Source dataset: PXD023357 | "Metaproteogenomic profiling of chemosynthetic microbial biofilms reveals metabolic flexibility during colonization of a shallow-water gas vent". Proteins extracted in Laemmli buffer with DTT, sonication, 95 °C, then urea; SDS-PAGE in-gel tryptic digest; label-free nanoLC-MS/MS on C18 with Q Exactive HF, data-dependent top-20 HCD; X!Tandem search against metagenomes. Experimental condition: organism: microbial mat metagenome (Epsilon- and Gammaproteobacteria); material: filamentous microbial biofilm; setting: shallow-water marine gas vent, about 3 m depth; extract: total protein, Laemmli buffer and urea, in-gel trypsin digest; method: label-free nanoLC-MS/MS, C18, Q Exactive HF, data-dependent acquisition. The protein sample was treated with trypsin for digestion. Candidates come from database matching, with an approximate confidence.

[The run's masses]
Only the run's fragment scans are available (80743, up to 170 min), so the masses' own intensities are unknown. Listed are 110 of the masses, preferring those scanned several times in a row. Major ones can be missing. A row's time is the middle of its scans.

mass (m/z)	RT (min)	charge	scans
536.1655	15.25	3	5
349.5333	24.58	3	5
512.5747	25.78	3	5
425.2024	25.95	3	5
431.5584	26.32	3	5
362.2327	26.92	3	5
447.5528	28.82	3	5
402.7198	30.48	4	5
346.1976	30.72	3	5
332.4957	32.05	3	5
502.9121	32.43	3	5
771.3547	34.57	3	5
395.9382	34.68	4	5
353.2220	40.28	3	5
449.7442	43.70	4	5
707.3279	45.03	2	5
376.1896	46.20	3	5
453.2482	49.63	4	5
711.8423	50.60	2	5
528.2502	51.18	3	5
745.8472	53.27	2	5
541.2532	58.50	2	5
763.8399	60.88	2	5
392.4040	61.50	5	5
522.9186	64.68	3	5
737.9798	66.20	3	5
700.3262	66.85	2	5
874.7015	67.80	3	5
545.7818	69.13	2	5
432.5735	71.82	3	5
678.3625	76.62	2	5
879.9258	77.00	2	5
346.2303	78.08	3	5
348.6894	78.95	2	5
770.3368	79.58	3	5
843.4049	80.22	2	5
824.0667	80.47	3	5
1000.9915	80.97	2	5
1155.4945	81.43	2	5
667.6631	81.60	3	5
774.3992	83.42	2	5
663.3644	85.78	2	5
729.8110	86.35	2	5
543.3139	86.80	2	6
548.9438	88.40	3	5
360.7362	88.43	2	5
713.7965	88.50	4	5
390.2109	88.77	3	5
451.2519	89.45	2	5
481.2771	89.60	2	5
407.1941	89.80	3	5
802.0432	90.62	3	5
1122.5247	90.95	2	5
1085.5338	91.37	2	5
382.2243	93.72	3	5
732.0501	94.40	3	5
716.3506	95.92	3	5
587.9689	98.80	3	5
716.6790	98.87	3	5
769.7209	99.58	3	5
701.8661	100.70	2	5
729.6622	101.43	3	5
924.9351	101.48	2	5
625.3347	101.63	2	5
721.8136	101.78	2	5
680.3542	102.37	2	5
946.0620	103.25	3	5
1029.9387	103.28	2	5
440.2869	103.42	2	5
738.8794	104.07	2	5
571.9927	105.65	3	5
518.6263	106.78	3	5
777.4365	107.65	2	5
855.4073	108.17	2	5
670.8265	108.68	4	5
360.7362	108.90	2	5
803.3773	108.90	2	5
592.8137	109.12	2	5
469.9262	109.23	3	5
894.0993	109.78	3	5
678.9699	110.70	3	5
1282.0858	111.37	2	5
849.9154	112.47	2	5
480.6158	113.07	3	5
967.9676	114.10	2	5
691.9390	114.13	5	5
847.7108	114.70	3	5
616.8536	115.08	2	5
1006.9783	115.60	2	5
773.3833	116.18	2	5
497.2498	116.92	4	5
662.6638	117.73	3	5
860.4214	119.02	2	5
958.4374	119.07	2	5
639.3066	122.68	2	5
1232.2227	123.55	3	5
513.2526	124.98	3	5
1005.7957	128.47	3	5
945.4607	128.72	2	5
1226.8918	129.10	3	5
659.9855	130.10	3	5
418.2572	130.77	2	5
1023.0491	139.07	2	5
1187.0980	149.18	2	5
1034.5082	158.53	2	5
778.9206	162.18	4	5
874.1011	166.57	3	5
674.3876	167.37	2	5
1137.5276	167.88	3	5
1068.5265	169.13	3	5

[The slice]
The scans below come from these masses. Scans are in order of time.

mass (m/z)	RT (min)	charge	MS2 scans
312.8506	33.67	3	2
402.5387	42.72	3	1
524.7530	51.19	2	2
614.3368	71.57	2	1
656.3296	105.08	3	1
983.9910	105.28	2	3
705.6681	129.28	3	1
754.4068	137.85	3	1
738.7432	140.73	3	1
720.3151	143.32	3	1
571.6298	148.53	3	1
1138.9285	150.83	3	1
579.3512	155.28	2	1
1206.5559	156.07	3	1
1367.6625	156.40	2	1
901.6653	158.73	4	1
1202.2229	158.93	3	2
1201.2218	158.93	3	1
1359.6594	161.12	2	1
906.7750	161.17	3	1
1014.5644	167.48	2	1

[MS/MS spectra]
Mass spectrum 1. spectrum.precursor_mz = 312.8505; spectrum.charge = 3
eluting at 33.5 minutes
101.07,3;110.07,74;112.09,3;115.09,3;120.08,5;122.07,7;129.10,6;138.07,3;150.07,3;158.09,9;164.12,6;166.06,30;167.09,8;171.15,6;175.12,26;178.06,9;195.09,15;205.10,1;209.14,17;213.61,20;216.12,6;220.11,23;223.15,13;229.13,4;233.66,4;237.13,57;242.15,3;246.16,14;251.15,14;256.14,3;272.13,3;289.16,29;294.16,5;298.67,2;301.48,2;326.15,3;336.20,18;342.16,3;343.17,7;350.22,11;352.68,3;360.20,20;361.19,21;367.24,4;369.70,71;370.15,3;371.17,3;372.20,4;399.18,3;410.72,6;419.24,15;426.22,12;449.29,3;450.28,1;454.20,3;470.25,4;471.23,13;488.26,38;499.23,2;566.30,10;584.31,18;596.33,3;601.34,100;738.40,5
Peak assignments:
- y1, 175.12
- y2, 246.16
- y3, 360.20
- y4, 488.26
- y5, 601.34
- y6, 738.40
- y6 2+, 369.70
- y7 2+, 419.24
- b3, 336.20
- b4, 449.29
- y1-NH3, 158.09
- y2-NH3, 229.13
- y3-NH3, 343.17
- y4-H2O, 470.25
- y4-NH3, 471.23
- y5-NH3, 584.31
- y6-NH3 2+, 361.19
- y7-NH3 2+, 410.72
- a2, 171.15
- internal VH-CO, 209.14
- internal HL-CO, 223.15
- internal VH, 237.13
- internal LQ, 242.15
- internal HL, 251.15
- internal VHL, 350.22
- Q immonium, 101.07
- H immonium, 110.07
- R-NH3 immonium, 112.09
Candidate: VVHLQNAR
ID confidence: secure, 99%

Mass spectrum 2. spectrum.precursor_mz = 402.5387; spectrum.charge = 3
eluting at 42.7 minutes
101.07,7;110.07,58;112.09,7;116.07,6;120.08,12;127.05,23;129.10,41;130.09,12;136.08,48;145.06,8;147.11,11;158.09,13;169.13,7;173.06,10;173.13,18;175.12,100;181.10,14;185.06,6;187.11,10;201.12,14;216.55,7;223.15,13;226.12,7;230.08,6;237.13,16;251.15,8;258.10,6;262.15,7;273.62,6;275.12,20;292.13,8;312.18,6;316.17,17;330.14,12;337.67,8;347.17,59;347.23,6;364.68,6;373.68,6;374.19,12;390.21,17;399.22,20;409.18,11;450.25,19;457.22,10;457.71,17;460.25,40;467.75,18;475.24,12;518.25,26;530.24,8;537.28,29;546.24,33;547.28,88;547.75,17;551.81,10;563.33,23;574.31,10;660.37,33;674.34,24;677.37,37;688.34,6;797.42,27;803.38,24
Peak assignments:
- y1, 175.12
- y3, 347.17
- y4, 460.25
- y5, 547.28
- y6, 660.37
- y7, 797.42
- y7 2+, 399.22
- y8 2+, 467.75
- b2, 173.06
- b4, 409.18
- b5, 546.24
- b5 2+, 273.62
- b7 2+, 373.68
- y1-NH3, 158.09
- y3-NH3, 330.14
- y7-H2O 2+, 390.21
- b7-H2O 2+, 364.68
- a2, 145.06
- a5, 518.25
- internal IS-CO, 173.13
- internal IS, 201.12
- internal HI-CO, 223.15
- internal VH, 237.13
- internal HI, 251.15
- internal HH, 275.12
- internal VHH, 374.19
- internal HHIS, 475.24
- H immonium, 110.07
- R-NH3 immonium, 112.09
Candidate: GDVHHISIGDR
ID confidence: secure, 99%

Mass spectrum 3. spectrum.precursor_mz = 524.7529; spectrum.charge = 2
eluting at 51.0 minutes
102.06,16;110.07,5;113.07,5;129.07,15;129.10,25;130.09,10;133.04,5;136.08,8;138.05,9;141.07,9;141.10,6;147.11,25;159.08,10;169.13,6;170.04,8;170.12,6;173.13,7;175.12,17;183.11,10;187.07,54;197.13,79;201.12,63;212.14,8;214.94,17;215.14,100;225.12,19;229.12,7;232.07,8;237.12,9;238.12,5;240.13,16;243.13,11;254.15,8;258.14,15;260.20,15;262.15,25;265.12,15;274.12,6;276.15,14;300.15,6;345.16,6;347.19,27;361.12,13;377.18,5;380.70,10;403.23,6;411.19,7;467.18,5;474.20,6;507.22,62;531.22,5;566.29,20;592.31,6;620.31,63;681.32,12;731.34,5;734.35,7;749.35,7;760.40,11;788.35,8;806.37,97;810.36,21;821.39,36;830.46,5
Peak assignments:
- y1, 147.11
- y2, 276.15
- y3, 347.19
- y4, 507.22
- y5, 620.31
- y6, 749.35
- y7, 806.37
- b2, 243.13
- b3, 300.15
- y1-H2O, 129.10
- y1-NH3, 130.09
- y2-H2O, 258.14
- y6-H2O, 731.34
- y7-H2O, 788.35
- b2-H2O, 225.12
- b4-H2O, 411.19
- a1, 102.06
- a2, 215.14
- internal GE-CO, 159.08
- internal GE, 187.07
- internal C[+57.0215]A, 232.07
- internal IC[+57.0215], 274.12
- internal IC[+57.0215]A, 345.16
- internal C[+57.0215]AE, 361.12
- internal EIC[+57.0215]A, 474.20
- C(cam) immonium, 133.04
Candidate: EIGEIC[+57.0215]AEK
ID confidence: secure, 99%

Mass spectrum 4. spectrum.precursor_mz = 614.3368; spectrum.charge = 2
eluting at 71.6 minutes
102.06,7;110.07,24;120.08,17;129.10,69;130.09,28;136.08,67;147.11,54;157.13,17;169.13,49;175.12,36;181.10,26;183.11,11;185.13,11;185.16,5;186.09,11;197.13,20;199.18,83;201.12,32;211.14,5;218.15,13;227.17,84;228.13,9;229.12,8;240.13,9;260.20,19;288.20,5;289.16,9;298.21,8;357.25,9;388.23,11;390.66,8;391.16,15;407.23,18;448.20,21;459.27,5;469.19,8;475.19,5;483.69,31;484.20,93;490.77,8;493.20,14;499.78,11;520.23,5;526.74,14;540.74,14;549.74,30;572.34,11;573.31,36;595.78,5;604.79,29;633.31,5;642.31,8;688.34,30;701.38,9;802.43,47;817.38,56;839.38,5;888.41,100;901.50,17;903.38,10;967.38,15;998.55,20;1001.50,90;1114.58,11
Peak assignments:
- y1, 175.12
- y2, 289.16
- y3, 388.23
- y4, 459.27
- y5, 573.31
- y6, 688.34
- y7, 817.38
- y8, 888.41
- y9, 1001.50
- y10, 1114.58
- b2, 227.17
- a2, 199.18
- internal ILA, 298.21
- E immonium, 102.06
Candidate: LILAEDNAVNR
ID confidence: secure, 99%

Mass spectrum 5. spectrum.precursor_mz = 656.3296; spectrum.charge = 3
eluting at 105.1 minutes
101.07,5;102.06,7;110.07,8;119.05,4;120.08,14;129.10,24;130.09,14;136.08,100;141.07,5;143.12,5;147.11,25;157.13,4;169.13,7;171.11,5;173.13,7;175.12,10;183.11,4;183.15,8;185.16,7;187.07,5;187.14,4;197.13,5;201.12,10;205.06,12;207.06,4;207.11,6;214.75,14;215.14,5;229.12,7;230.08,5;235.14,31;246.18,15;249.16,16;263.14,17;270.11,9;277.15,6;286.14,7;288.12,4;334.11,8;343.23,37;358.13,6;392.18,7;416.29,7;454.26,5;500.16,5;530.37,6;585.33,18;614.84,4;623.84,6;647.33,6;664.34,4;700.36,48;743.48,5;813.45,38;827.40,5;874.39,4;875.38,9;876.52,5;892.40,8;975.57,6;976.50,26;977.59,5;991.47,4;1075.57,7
Peak assignments:
- y1, 147.11
- y2, 246.18
- y3, 343.23
- y5, 585.33
- y6, 700.36
- y7, 813.45
- y8, 976.50
- y9, 1075.57
- b2, 263.14
- b8, 892.40
- b9, 991.47
- y1-H2O, 129.10
- y1-NH3, 130.09
- y4-NH3, 454.26
- b8-H2O, 874.39
- b8-NH3, 875.38
- a2, 235.14
- internal PV-CO, 169.13
- internal GE, 187.07
- internal PV, 197.13
- internal ID-CO, 201.12
- internal ID, 229.12
- internal DN, 230.08
- internal YI-CO, 249.16
- internal TGE-H2O, 270.11
- internal YI, 277.15
- internal GEV, 286.14
- internal TGE, 288.12
- internal DNQ, 358.13
- internal YID, 392.18
- Q immonium, 101.07
- E immonium, 102.06
- Y immonium, 136.08
Candidate: VYIDNTGEVYIDNQPVK
ID confidence: secure, 99%

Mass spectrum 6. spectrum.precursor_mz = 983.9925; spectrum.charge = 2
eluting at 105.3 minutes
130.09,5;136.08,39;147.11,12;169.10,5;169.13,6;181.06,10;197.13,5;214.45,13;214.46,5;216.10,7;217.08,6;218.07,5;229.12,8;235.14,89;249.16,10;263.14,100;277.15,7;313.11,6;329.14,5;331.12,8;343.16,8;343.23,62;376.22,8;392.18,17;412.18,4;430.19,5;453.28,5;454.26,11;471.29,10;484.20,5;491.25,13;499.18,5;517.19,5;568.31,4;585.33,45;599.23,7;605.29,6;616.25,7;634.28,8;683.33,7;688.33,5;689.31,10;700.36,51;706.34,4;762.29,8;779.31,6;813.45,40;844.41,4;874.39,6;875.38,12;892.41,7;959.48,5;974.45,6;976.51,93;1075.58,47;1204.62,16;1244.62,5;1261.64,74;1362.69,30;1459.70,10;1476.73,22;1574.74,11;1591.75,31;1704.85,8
Same neutral mass as scan 5, at another charge and at about the same time. The peaks in common include scan 5's b8, y1, y3, y5, y6, y7, y8 and y9.
Peak assignments:
- y1, 147.11
- y3, 343.23
- y4, 471.29
- y5, 585.33
- y6, 700.36
- y7, 813.45
- y8, 976.51
- y9, 1075.58
- y10, 1204.62
- y11, 1261.64
- y12, 1362.69
- y13, 1476.73
- y14, 1591.75
- y15, 1704.85
- b2, 263.14
- b3, 376.22
- b4, 491.25
- b5, 605.29
- b6, 706.34
- b8, 892.41
- y1-NH3, 130.09
- y4-H2O, 453.28
- y4-NH3, 454.26
- y5-NH3, 568.31
- y6-NH3, 683.33
- y8-NH3, 959.48
- y11-NH3, 1244.62
- y13-NH3, 1459.70
- y14-NH3, 1574.74
- y15-NH3 2+, 844.41
- b6-H2O, 688.33
- b6-NH3, 689.31
- b8-H2O, 874.39
- b8-NH3, 875.38
- a2, 235.14
- internal PV-CO, 169.13
- internal PV, 197.13
- internal NT, 216.10
- internal ID, 229.12
- internal YI-CO, 249.16
- internal YI, 277.15
- internal DNT-H2O, 313.11
- internal DNT, 331.12
- internal IDN, 343.16
- internal YID, 392.18
- Y immonium, 136.08
Candidate: VYIDNTGEVYIDNQPVK
ID confidence: secure, 99%

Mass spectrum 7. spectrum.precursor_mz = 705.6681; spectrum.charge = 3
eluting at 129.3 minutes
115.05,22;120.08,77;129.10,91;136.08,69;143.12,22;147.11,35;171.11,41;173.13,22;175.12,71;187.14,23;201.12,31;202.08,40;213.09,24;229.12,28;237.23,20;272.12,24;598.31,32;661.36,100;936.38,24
Peak assignments: no assignments
Candidate: no confident match

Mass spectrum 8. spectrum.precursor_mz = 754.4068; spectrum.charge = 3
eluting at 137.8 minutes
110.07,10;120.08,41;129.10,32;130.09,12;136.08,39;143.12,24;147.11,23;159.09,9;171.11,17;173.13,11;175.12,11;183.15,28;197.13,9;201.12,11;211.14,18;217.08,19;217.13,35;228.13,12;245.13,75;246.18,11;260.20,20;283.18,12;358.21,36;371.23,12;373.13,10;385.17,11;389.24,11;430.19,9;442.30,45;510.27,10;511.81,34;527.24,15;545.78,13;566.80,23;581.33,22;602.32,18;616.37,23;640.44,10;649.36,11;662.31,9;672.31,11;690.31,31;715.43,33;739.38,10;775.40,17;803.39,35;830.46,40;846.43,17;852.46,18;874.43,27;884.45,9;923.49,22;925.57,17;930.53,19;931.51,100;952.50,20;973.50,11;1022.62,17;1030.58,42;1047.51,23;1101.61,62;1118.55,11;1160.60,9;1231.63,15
Peak assignments:
- y1, 147.11
- y2, 260.20
- y3, 389.24
- y5, 616.37
- y6, 715.43
- y7, 830.46
- y8, 931.51
- y9, 1030.58
- y10, 1101.61
- y17 2+, 952.50
- b2, 245.13
- b3, 358.21
- b8, 884.45
- b9, 1047.51
- b10, 1160.60
- b11, 1231.63
- y1-H2O, 129.10
- y1-NH3, 130.09
- y3-H2O, 371.23
- a2, 217.13
- internal AV-CO, 143.12
- internal AV, 171.11
- internal VT-CO, 173.13
- internal PI-CO, 183.15
- internal VT, 201.12
- internal PI, 211.14
- internal TD, 217.08
- internal NL, 228.13
- internal PGK, 283.18
- internal GKED, 430.19
- internal PGKED, 527.24
- internal PGKEDY, 690.31
- F immonium, 120.08
- Y immonium, 136.08
Candidate: FPIPGKEDYIAVTDVNLEIK
ID confidence: secure, 99%

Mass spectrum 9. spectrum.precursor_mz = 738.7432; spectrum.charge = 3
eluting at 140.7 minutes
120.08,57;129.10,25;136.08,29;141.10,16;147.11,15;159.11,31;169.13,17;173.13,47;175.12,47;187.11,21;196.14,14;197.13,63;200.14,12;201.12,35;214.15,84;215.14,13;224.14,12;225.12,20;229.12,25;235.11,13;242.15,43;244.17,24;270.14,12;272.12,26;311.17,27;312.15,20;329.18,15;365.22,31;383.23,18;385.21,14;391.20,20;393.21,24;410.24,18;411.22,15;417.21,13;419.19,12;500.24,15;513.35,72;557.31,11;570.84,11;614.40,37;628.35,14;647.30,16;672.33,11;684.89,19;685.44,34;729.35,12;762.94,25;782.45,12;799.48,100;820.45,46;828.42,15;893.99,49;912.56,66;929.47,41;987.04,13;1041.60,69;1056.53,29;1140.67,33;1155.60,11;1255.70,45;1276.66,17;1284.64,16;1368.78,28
Peak assignments:
- y1, 175.12
- y4, 513.35
- y5, 614.40
- y7, 799.48
- y8, 912.56
- y9, 1041.60
- y10, 1140.67
- y10 2+, 570.84
- y11, 1255.70
- y11 2+, 628.35
- y12, 1368.78
- y12 2+, 684.89
- y14 2+, 762.94
- y15 2+, 820.45
- y16 2+, 893.99
- y18 2+, 987.04
- b2, 242.15
- b3, 329.18
- y3-NH3 2+, 200.14
- y7-NH3, 782.45
- b2-H2O, 224.14
- b2-NH3, 225.12
- b3-H2O, 311.17
- b3-NH3, 312.15
- b4-H2O, 410.24
- b4-NH3, 411.22
- b5-H2O, 557.31
- b6-H2O, 672.33
- b7-H2O, 729.35
- b8-H2O, 828.42
- b10-H2O, 1056.53
- b11-H2O, 1155.60
- b12-H2O, 1284.64
- a2, 214.15
- internal SV-CO, 159.11
- internal LS-CO, 173.13
- internal SV, 187.11
- internal LS, 201.12
- internal LD, 229.12
- internal ATP, 270.14
- internal N[+0.9840]GV, 272.12
- internal ATPI, 383.23
- internal N[+0.9840]GVL, 385.21
- internal VFN[+0.9840]G, 419.19
- F immonium, 120.08
Candidate: QLSVFN[+0.9840]GVLDVEINATPIKR
ID confidence: secure, 99%

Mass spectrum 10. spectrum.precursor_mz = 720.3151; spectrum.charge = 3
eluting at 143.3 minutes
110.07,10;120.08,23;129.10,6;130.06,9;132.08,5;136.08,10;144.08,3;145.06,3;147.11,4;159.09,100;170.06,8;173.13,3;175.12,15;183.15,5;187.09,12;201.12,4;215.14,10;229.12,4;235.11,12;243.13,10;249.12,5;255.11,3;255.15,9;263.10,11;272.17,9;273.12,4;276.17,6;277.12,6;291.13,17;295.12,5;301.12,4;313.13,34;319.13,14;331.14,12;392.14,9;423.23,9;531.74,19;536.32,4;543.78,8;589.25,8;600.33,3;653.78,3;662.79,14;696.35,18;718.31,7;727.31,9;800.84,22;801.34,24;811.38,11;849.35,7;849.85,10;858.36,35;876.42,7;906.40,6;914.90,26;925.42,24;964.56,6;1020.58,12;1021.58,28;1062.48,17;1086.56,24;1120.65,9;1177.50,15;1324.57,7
Peak assignments: no assignments
Candidate: no peptide assigned

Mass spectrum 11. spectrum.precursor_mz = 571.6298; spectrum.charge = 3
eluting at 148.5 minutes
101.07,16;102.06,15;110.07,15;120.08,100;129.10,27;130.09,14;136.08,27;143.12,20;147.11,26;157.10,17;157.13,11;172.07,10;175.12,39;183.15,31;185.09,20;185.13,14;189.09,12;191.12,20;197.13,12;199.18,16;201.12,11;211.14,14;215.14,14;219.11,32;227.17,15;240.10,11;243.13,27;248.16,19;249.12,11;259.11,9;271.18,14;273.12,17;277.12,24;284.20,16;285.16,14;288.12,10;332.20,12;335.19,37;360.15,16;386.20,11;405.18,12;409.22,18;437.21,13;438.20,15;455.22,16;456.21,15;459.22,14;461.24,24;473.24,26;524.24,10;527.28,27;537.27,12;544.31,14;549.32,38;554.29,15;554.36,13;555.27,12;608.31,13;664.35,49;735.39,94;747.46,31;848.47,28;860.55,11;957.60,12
Peak assignments:
- y1, 147.11
- y2, 248.16
- y3, 335.19
- y5, 549.32
- y6, 664.35
- y7, 735.39
- y8, 848.47
- b2, 219.11
- b3, 332.20
- b4, 461.24
- b5, 608.31
- y1-H2O, 129.10
- y1-NH3, 130.09
- a2, 191.12
- internal ADT, 288.12
- internal FEQ, 405.18
- Q immonium, 101.07
- E immonium, 102.06
- F immonium, 120.08
Candidate: FALEFEQIADTLSTK
ID confidence: secure, 99%

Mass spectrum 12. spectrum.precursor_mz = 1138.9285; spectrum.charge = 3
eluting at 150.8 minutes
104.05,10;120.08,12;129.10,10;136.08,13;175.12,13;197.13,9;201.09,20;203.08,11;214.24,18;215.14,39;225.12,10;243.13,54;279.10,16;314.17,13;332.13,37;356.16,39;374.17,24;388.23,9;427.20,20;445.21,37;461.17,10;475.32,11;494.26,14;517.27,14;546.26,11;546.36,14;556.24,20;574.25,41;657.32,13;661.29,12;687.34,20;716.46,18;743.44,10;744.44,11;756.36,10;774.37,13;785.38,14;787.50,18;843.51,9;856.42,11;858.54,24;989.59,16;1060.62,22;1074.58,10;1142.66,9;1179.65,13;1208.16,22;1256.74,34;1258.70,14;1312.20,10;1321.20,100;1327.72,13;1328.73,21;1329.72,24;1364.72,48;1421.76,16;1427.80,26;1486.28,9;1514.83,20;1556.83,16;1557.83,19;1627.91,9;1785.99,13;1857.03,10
Peak assignments:
- y4, 475.32
- y5, 546.36
- y7, 716.46
- y8, 787.50
- y9, 858.54
- y10, 989.59
- y11, 1060.62
- y13, 1256.74
- y15, 1427.80
- y16, 1514.83
- y17, 1627.91
- y19, 1785.99
- y20, 1857.03
- y22 2+, 1074.58
- y24 2+, 1179.65
- y25 2+, 1208.16
- y27 2+, 1321.20
- y28 2+, 1364.72
- b2, 243.13
- b3, 374.17
- b4, 445.21
- b5, 574.25
- b6, 687.34
- b7, 774.37
- y1-H2O, 129.10
- y12-NH3, 1142.66
- y27-H2O 2+, 1312.20
- b2-H2O, 225.12
- b3-H2O, 356.16
- b4-H2O, 427.20
- b5-H2O, 556.24
- b7-H2O, 756.36
- a2, 215.14
- a5, 546.26
- internal PV, 197.13
- internal AE, 201.09
- internal MA, 203.08
- internal AEL, 314.17
- internal MAE, 332.13
- internal PEGPI, 494.26
- internal PEGPIY, 657.32
- M immonium, 104.05
- Y immonium, 136.08
Candidate: EIMAELSPEGPIYQAGTLSGNPVAMAAGLASLKK
ID confidence: secure, 99%

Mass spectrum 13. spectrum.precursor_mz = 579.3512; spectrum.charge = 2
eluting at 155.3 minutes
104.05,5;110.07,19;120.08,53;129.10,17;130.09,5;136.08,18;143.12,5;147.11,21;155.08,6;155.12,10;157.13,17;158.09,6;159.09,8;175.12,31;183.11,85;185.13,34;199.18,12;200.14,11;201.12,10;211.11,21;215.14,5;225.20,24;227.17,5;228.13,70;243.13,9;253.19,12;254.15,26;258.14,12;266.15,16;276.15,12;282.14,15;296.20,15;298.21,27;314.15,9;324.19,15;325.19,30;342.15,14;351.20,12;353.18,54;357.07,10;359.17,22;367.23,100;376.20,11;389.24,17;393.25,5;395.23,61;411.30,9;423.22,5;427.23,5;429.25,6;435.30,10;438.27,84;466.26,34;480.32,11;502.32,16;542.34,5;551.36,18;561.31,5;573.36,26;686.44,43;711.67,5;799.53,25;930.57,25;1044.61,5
Peak assignments:
- y1, 147.11
- y2, 276.15
- y3, 389.24
- y4, 502.32
- y5, 573.36
- y6, 686.44
- y7, 799.53
- y8, 930.57
- y9, 1044.61
- b2, 228.13
- b3, 359.17
- y1-H2O, 129.10
- y1-NH3, 130.09
- y2-H2O, 258.14
- b2-NH3, 211.11
- b3-NH3, 342.15
- a2, 200.14
- internal LLA, 298.21
- internal LLAL, 411.30
- internal MLLA, 429.25
- M immonium, 104.05
Candidate: LNMLLALLEK
ID confidence: probable, 95%

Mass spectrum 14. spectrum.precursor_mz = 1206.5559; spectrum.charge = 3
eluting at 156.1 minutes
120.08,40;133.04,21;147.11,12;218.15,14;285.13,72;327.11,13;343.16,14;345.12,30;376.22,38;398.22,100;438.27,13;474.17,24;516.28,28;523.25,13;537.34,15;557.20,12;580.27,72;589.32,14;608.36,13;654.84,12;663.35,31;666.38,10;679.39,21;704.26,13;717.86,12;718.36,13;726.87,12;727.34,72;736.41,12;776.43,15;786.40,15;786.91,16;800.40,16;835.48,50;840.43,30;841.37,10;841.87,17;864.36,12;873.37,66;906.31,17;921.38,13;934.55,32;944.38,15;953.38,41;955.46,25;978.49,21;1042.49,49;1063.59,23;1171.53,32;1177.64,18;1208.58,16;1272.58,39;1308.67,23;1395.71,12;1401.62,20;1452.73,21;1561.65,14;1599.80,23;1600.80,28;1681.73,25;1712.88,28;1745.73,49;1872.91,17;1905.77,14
Peak assignments: no assignments
Candidate: no confident match

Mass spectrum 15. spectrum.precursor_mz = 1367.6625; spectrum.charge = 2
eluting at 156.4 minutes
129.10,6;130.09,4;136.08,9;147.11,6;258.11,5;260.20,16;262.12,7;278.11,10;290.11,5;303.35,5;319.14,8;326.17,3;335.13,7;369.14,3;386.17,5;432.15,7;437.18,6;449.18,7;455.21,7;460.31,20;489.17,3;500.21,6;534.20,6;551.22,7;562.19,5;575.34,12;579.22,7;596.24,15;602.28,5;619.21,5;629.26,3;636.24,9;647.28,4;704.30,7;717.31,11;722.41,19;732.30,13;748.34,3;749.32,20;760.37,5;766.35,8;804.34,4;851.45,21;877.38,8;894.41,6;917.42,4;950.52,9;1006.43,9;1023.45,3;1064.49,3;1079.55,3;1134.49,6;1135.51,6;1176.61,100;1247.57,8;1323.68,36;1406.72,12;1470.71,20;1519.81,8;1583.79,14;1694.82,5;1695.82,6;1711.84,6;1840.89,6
Peak assignments:
- y1, 147.11
- y2, 260.20
- y4, 460.31
- y5, 575.34
- y6, 722.41
- y7, 851.45
- y8, 950.52
- y9, 1079.55
- y10, 1176.61
- y11, 1323.68
- y12, 1470.71
- y13, 1583.79
- y14, 1711.84
- y15, 1840.89
- b3, 335.13
- b4, 449.18
- b5, 596.24
- b7, 766.35
- b8, 894.41
- b9, 1023.45
- y1-H2O, 129.10
- y1-NH3, 130.09
- y12-CH4SO, 1406.72
- y14-NH3, 1694.82
- b4-NH3, 432.15
- b5-NH3, 579.22
- b6-NH3, 636.24
- b7-H2O, 748.34
- b7-NH3, 749.32
- b8-NH3, 877.38
- b9-NH3, 1006.43
- b10-NH3, 1134.49
- b11-NH3, 1247.57
- internal QE, 258.11
- internal NF, 262.12
- internal NY, 278.11
- internal NFG, 319.14
- internal PEV, 326.17
- internal QEQ, 386.17
- internal PEVE, 455.21
- internal PEVEF, 602.28
- internal PEVEFD, 717.31
- Y immonium, 136.08
- y14-NH3 13C, 1695.82
Candidate: GNYNFGLQEQLM[+15.9949]FPEVEFDSIIK
ID confidence: secure, 99%

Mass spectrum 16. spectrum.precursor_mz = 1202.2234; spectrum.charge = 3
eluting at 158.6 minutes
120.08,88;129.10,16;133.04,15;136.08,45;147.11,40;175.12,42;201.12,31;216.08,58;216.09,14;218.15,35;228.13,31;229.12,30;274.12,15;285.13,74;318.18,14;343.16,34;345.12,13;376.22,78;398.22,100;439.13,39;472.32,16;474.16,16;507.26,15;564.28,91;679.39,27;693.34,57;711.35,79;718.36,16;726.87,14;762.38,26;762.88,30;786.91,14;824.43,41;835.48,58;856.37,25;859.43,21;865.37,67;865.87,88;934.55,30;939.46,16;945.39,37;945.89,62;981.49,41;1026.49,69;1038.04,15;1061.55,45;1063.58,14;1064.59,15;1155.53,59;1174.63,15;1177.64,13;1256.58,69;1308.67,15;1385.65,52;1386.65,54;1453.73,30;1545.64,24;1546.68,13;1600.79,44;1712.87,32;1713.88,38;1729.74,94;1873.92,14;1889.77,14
Peak assignments:
- y1, 147.11
- y2, 218.15
- y4, 376.22
- y5, 507.26
- y6, 564.28
- y7, 711.35
- y8, 824.43
- y9, 939.46
- y10, 1026.49
- y11, 1155.53
- y12, 1256.58
- b2, 285.13
- b3, 398.22
- b6, 679.39
- b8, 835.48
- b9, 934.55
- b10, 1063.58
- b11, 1177.64
- b12, 1308.67
- b14 2+, 726.87
- b16, 1712.87
- y1-H2O, 129.10
- y2-NH3, 201.12
- y7-H2O, 693.34
- y29-NH3 2+, 1546.68
- internal AGV, 228.13
- internal VE, 229.12
- internal IC[+57.0215], 274.12
- internal GFI, 318.18
- internal VEN, 343.16
- F immonium, 120.08
- C(cam) immonium, 133.04
- b10 13C, 1064.59
- b16 13C, 1713.88
Candidate: FHIPLAGVVENMSGFIC[+57.0215]P[+15.9949]SC[+57.0215]DTESDIFGMGTAK as its M+1 isotope
ID confidence: probable, 85%
Also possible: anything else (outside chance, 15%)

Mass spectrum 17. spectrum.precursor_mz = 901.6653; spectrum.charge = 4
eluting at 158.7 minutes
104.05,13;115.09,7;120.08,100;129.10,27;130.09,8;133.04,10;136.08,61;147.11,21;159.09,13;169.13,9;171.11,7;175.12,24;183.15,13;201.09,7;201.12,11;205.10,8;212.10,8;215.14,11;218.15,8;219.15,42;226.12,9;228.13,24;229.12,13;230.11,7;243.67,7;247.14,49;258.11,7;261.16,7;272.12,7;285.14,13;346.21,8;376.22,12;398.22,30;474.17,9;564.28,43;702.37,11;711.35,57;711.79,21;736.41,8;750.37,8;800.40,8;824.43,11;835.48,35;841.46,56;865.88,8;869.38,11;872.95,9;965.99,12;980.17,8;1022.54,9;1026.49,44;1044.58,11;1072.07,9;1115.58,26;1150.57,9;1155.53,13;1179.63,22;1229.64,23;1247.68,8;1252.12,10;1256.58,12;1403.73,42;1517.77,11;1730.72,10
Peak assignments:
- y1, 147.11
- y2, 218.15
- y4, 376.22
- y6, 564.28
- y7, 711.35
- y8, 824.43
- y10, 1026.49
- y11, 1155.53
- y12, 1256.58
- b2, 285.14
- b3, 398.22
- b7, 736.41
- b8, 835.48
- y1-H2O, 129.10
- y1-NH3, 130.09
- y2-NH3, 201.12
- internal GTA-H2O, 212.10
- internal AGV, 228.13
- internal GTA, 230.11
- M immonium, 104.05
- F immonium, 120.08
- C(cam) immonium, 133.04
Candidate: FHIPLAGVVENM[+15.9949]SGFIC[+57.0215]PSC[+57.0215]DTESDIFGMGTAK
ID confidence: favoured, 75%
Also possible: FHIPLAGVVENMSGFIC[+57.0215]P[+15.9949]SC[+57.0215]DTESDIFGMGTAK (outside chance, 15%)
Localization is not certain.

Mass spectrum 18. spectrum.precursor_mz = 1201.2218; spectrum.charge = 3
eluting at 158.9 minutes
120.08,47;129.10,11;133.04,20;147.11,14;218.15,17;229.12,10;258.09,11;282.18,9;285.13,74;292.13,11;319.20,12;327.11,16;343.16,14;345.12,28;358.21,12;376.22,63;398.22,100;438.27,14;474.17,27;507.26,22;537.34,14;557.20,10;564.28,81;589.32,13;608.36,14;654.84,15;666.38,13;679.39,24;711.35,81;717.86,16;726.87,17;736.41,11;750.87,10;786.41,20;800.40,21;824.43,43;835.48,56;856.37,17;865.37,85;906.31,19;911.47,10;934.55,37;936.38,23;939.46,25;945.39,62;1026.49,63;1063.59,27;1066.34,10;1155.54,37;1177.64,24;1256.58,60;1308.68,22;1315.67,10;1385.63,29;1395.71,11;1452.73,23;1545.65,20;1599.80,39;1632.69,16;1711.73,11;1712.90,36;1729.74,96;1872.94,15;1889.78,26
Peak assignments: no assignments
Candidate: no confident match

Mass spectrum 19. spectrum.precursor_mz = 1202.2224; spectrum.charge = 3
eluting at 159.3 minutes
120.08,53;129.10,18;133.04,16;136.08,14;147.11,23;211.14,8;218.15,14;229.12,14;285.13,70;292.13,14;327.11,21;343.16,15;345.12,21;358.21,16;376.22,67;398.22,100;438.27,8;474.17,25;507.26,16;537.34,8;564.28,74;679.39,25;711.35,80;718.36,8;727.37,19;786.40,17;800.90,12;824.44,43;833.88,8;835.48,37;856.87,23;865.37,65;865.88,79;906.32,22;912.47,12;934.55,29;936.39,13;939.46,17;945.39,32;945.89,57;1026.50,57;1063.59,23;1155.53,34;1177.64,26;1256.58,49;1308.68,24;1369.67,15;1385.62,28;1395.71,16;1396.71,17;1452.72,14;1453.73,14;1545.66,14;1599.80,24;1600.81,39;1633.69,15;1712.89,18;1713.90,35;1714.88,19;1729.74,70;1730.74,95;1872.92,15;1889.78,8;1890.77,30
Peak assignments:
- y1, 147.11
- y2, 218.15
- y4, 376.22
- y5, 507.26
- y6, 564.28
- y7, 711.35
- y8, 824.44
- y9, 939.46
- y10, 1026.50
- y11, 1155.53
- y12, 1256.58
- b2, 285.13
- b3, 398.22
- b6, 679.39
- b8, 835.48
- b9, 934.55
- b10, 1063.59
- b11, 1177.64
- b12, 1308.68
- b13, 1395.71
- b14, 1452.72
- b15, 1599.80
- b16, 1712.89
- b17, 1872.92
- y1-H2O, 129.10
- y4-H2O, 358.21
- b14-NH3 2+, 718.36
- internal IP, 211.14
- internal VE, 229.12
- internal SGF, 292.13
- internal VEN, 343.16
- internal PLAGV, 438.27
- internal PLAGVV, 537.34
- F immonium, 120.08
- C(cam) immonium, 133.04
- b13 13C, 1396.71
- b14 13C, 1453.73
- b15 13C, 1600.81
- b16 13C, 1713.90
Candidate: FHIPLAGVVENMSGFIC[+57.0215]P[+15.9949]SC[+57.0215]DTESDIFGMGTAK as its M+1 isotope
ID confidence: probable, 90%

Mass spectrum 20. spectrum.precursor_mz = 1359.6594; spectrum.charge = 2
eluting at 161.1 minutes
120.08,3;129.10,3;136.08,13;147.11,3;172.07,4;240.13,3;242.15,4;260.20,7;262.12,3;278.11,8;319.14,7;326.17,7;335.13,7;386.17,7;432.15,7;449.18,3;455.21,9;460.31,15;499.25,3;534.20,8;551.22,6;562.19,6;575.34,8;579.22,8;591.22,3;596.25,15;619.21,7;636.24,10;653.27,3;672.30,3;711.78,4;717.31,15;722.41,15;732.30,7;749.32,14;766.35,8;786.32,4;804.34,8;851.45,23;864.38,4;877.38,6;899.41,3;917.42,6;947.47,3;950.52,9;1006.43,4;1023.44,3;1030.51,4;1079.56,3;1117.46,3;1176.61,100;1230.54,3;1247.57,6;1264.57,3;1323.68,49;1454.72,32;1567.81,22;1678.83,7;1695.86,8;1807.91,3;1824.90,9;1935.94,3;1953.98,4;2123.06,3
Relative to scan 15, the neutral mass is about 16.01 Da lighter. Shared peaks include that scan's y4, y5, y6, y7, y8, y9, y10 and y11. Moved by the same mass: that scan's y12 to 1454.72, y13 to 1567.81, y14 to 1695.86, y15 to 1824.90.
Peak assignments:
- y1, 147.11
- y2, 260.20
- y4, 460.31
- y5, 575.34
- y6, 722.41
- y7, 851.45
- y8, 950.52
- y9, 1079.56
- y10, 1176.61
- y11, 1323.68
- y12, 1454.72
- y13, 1567.81
- y14, 1695.86
- y15, 1824.90
- y18, 2123.06
- b2, 172.07
- b3, 335.13
- b4, 449.18
- b5, 596.25
- b6, 653.27
- b7, 766.35
- b9, 1023.44
- y1-H2O, 129.10
- y14-NH3, 1678.83
- y16-NH3, 1935.94
- b4-NH3, 432.15
- b5-NH3, 579.22
- b6-NH3, 636.24
- b7-NH3, 749.32
- b8-NH3, 877.38
- b9-NH3, 1006.43
- b11-NH3, 1247.57
- internal LQ, 242.15
- internal NF, 262.12
- internal NY, 278.11
- internal NFG, 319.14
- internal PEV, 326.17
- internal QEQ, 386.17
- internal PEVE, 455.21
- internal LQEQ, 499.25
- internal PEVEFD, 717.31
- F immonium, 120.08
- Y immonium, 136.08
Candidate: GNYNFGLQEQLMFPEVEFDSIIK
ID confidence: secure, 99%

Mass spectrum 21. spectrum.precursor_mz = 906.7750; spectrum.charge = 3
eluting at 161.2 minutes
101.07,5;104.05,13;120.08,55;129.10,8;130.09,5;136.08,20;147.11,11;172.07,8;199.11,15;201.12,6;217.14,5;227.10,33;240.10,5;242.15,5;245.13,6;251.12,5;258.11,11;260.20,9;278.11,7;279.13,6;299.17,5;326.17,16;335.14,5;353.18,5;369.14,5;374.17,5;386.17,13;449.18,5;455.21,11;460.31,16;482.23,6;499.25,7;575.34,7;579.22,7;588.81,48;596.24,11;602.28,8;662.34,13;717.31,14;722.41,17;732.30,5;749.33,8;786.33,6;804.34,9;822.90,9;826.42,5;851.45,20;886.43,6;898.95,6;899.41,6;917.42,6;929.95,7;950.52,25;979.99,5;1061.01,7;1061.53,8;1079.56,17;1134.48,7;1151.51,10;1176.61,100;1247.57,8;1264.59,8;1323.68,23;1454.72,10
The same neutral mass as scan 20, at another charge and at about the same time. Recurring here: that scan's y5, y6, y7, y8, y9, y10, y11 and y12.
Peak assignments:
- y1, 147.11
- y2, 260.20
- y4, 460.31
- y5, 575.34
- y6, 722.41
- y7, 851.45
- y8, 950.52
- y9, 1079.56
- y10, 1176.61
- y10 2+, 588.81
- y11, 1323.68
- y11 2+, 662.34
- y12, 1454.72
- b2, 172.07
- b3, 335.14
- b4, 449.18
- b5, 596.24
- b10, 1151.51
- b11, 1264.59
- y1-H2O, 129.10
- y1-NH3, 130.09
- b5-NH3, 579.22
- b7-NH3, 749.33
- b10-NH3, 1134.48
- b11-NH3, 1247.57
- internal PE-CO, 199.11
- internal SI, 201.12
- internal LM-CO, 217.14
- internal PE, 227.10
- internal QE-H2O, 240.10
- internal LQ, 242.15
- internal LM, 245.13
- internal QE, 258.11
- internal NY, 278.11
- internal GLQ, 299.17
- internal PEV, 326.17
- internal FPE, 374.17
- internal QEQ, 386.17
- internal PEVE, 455.21
- internal LQEQ, 499.25
- internal PEVEF, 602.28
- internal PEVEFD, 717.31
- Q immonium, 101.07
- M immonium, 104.05
- F immonium, 120.08
- Y immonium, 136.08
Candidate: GNYNFGLQEQLMFPEVEFDSIIK
ID confidence: secure, 99%

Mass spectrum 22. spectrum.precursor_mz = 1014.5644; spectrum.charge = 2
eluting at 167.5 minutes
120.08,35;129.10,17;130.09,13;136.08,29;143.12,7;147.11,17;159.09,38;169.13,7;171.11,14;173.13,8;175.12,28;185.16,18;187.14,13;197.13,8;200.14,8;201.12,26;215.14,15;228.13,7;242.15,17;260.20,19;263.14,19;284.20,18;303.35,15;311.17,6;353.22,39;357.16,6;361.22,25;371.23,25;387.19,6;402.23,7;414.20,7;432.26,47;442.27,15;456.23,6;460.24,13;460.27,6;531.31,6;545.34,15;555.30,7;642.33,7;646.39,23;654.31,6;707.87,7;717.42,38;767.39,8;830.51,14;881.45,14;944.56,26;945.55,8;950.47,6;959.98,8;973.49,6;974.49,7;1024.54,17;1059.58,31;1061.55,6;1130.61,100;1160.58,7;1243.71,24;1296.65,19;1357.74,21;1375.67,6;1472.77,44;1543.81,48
Peak assignments:
- y1, 175.12
- y3, 361.22
- y4, 432.26
- y5, 545.34
- y6, 646.39
- y7, 717.42
- y8, 830.51
- y9, 944.56
- y10, 1059.58
- y11, 1130.61
- y12, 1243.71
- y13, 1357.74
- y14, 1472.77
- y15, 1543.81
- b4, 371.23
- b4-H2O, 353.22
- b8-NH3, 767.39
- a2, 129.10
- internal IT-CO, 187.14
- internal IT-H2O, 197.13
- internal NI-CO, 200.14
- internal IT, 215.14
- internal NI, 228.13
- internal LADN, 414.20
Candidate: GVITLADNIADNIATIASVR as its M+1 isotope
ID confidence: secure, 99%

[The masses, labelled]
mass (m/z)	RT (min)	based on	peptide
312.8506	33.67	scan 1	VVHLQNAR
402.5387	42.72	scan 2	GDVHHISIGDR
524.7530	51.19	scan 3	EIGEIC[+57.0215]AEK
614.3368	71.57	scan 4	LILAEDNAVNR
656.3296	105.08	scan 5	VYIDNTGEVYIDNQPVK
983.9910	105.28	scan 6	VYIDNTGEVYIDNQPVK
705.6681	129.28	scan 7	not assigned
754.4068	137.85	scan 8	FPIPGKEDYIAVTDVNLEIK
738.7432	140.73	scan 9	QLSVFN[+0.9840]GVLDVEINATPIKR
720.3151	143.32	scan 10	not assigned
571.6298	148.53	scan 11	FALEFEQIADTLSTK
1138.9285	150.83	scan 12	EIMAELSPEGPIYQAGTLSGNPVAMAAGLASLKK
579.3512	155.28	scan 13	LNMLLALLEK
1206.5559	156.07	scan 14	not assigned
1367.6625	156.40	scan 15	GNYNFGLQEQLM[+15.9949]FPEVEFDSIIK
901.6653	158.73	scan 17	FHIPLAGVVENM[+15.9949]SGFIC[+57.0215]PSC[+57.0215]DTESDIFGMGTAK (site uncertain)
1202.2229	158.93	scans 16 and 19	FHIPLAGVVENMSGFIC[+57.0215]P[+15.9949]SC[+57.0215]DTESDIFGMGTAK as its M+1 isotope
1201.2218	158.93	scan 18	not assigned
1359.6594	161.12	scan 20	GNYNFGLQEQLMFPEVEFDSIIK
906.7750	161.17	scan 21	GNYNFGLQEQLMFPEVEFDSIIK
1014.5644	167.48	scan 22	GVITLADNIADNIATIASVR as its M+1 isotope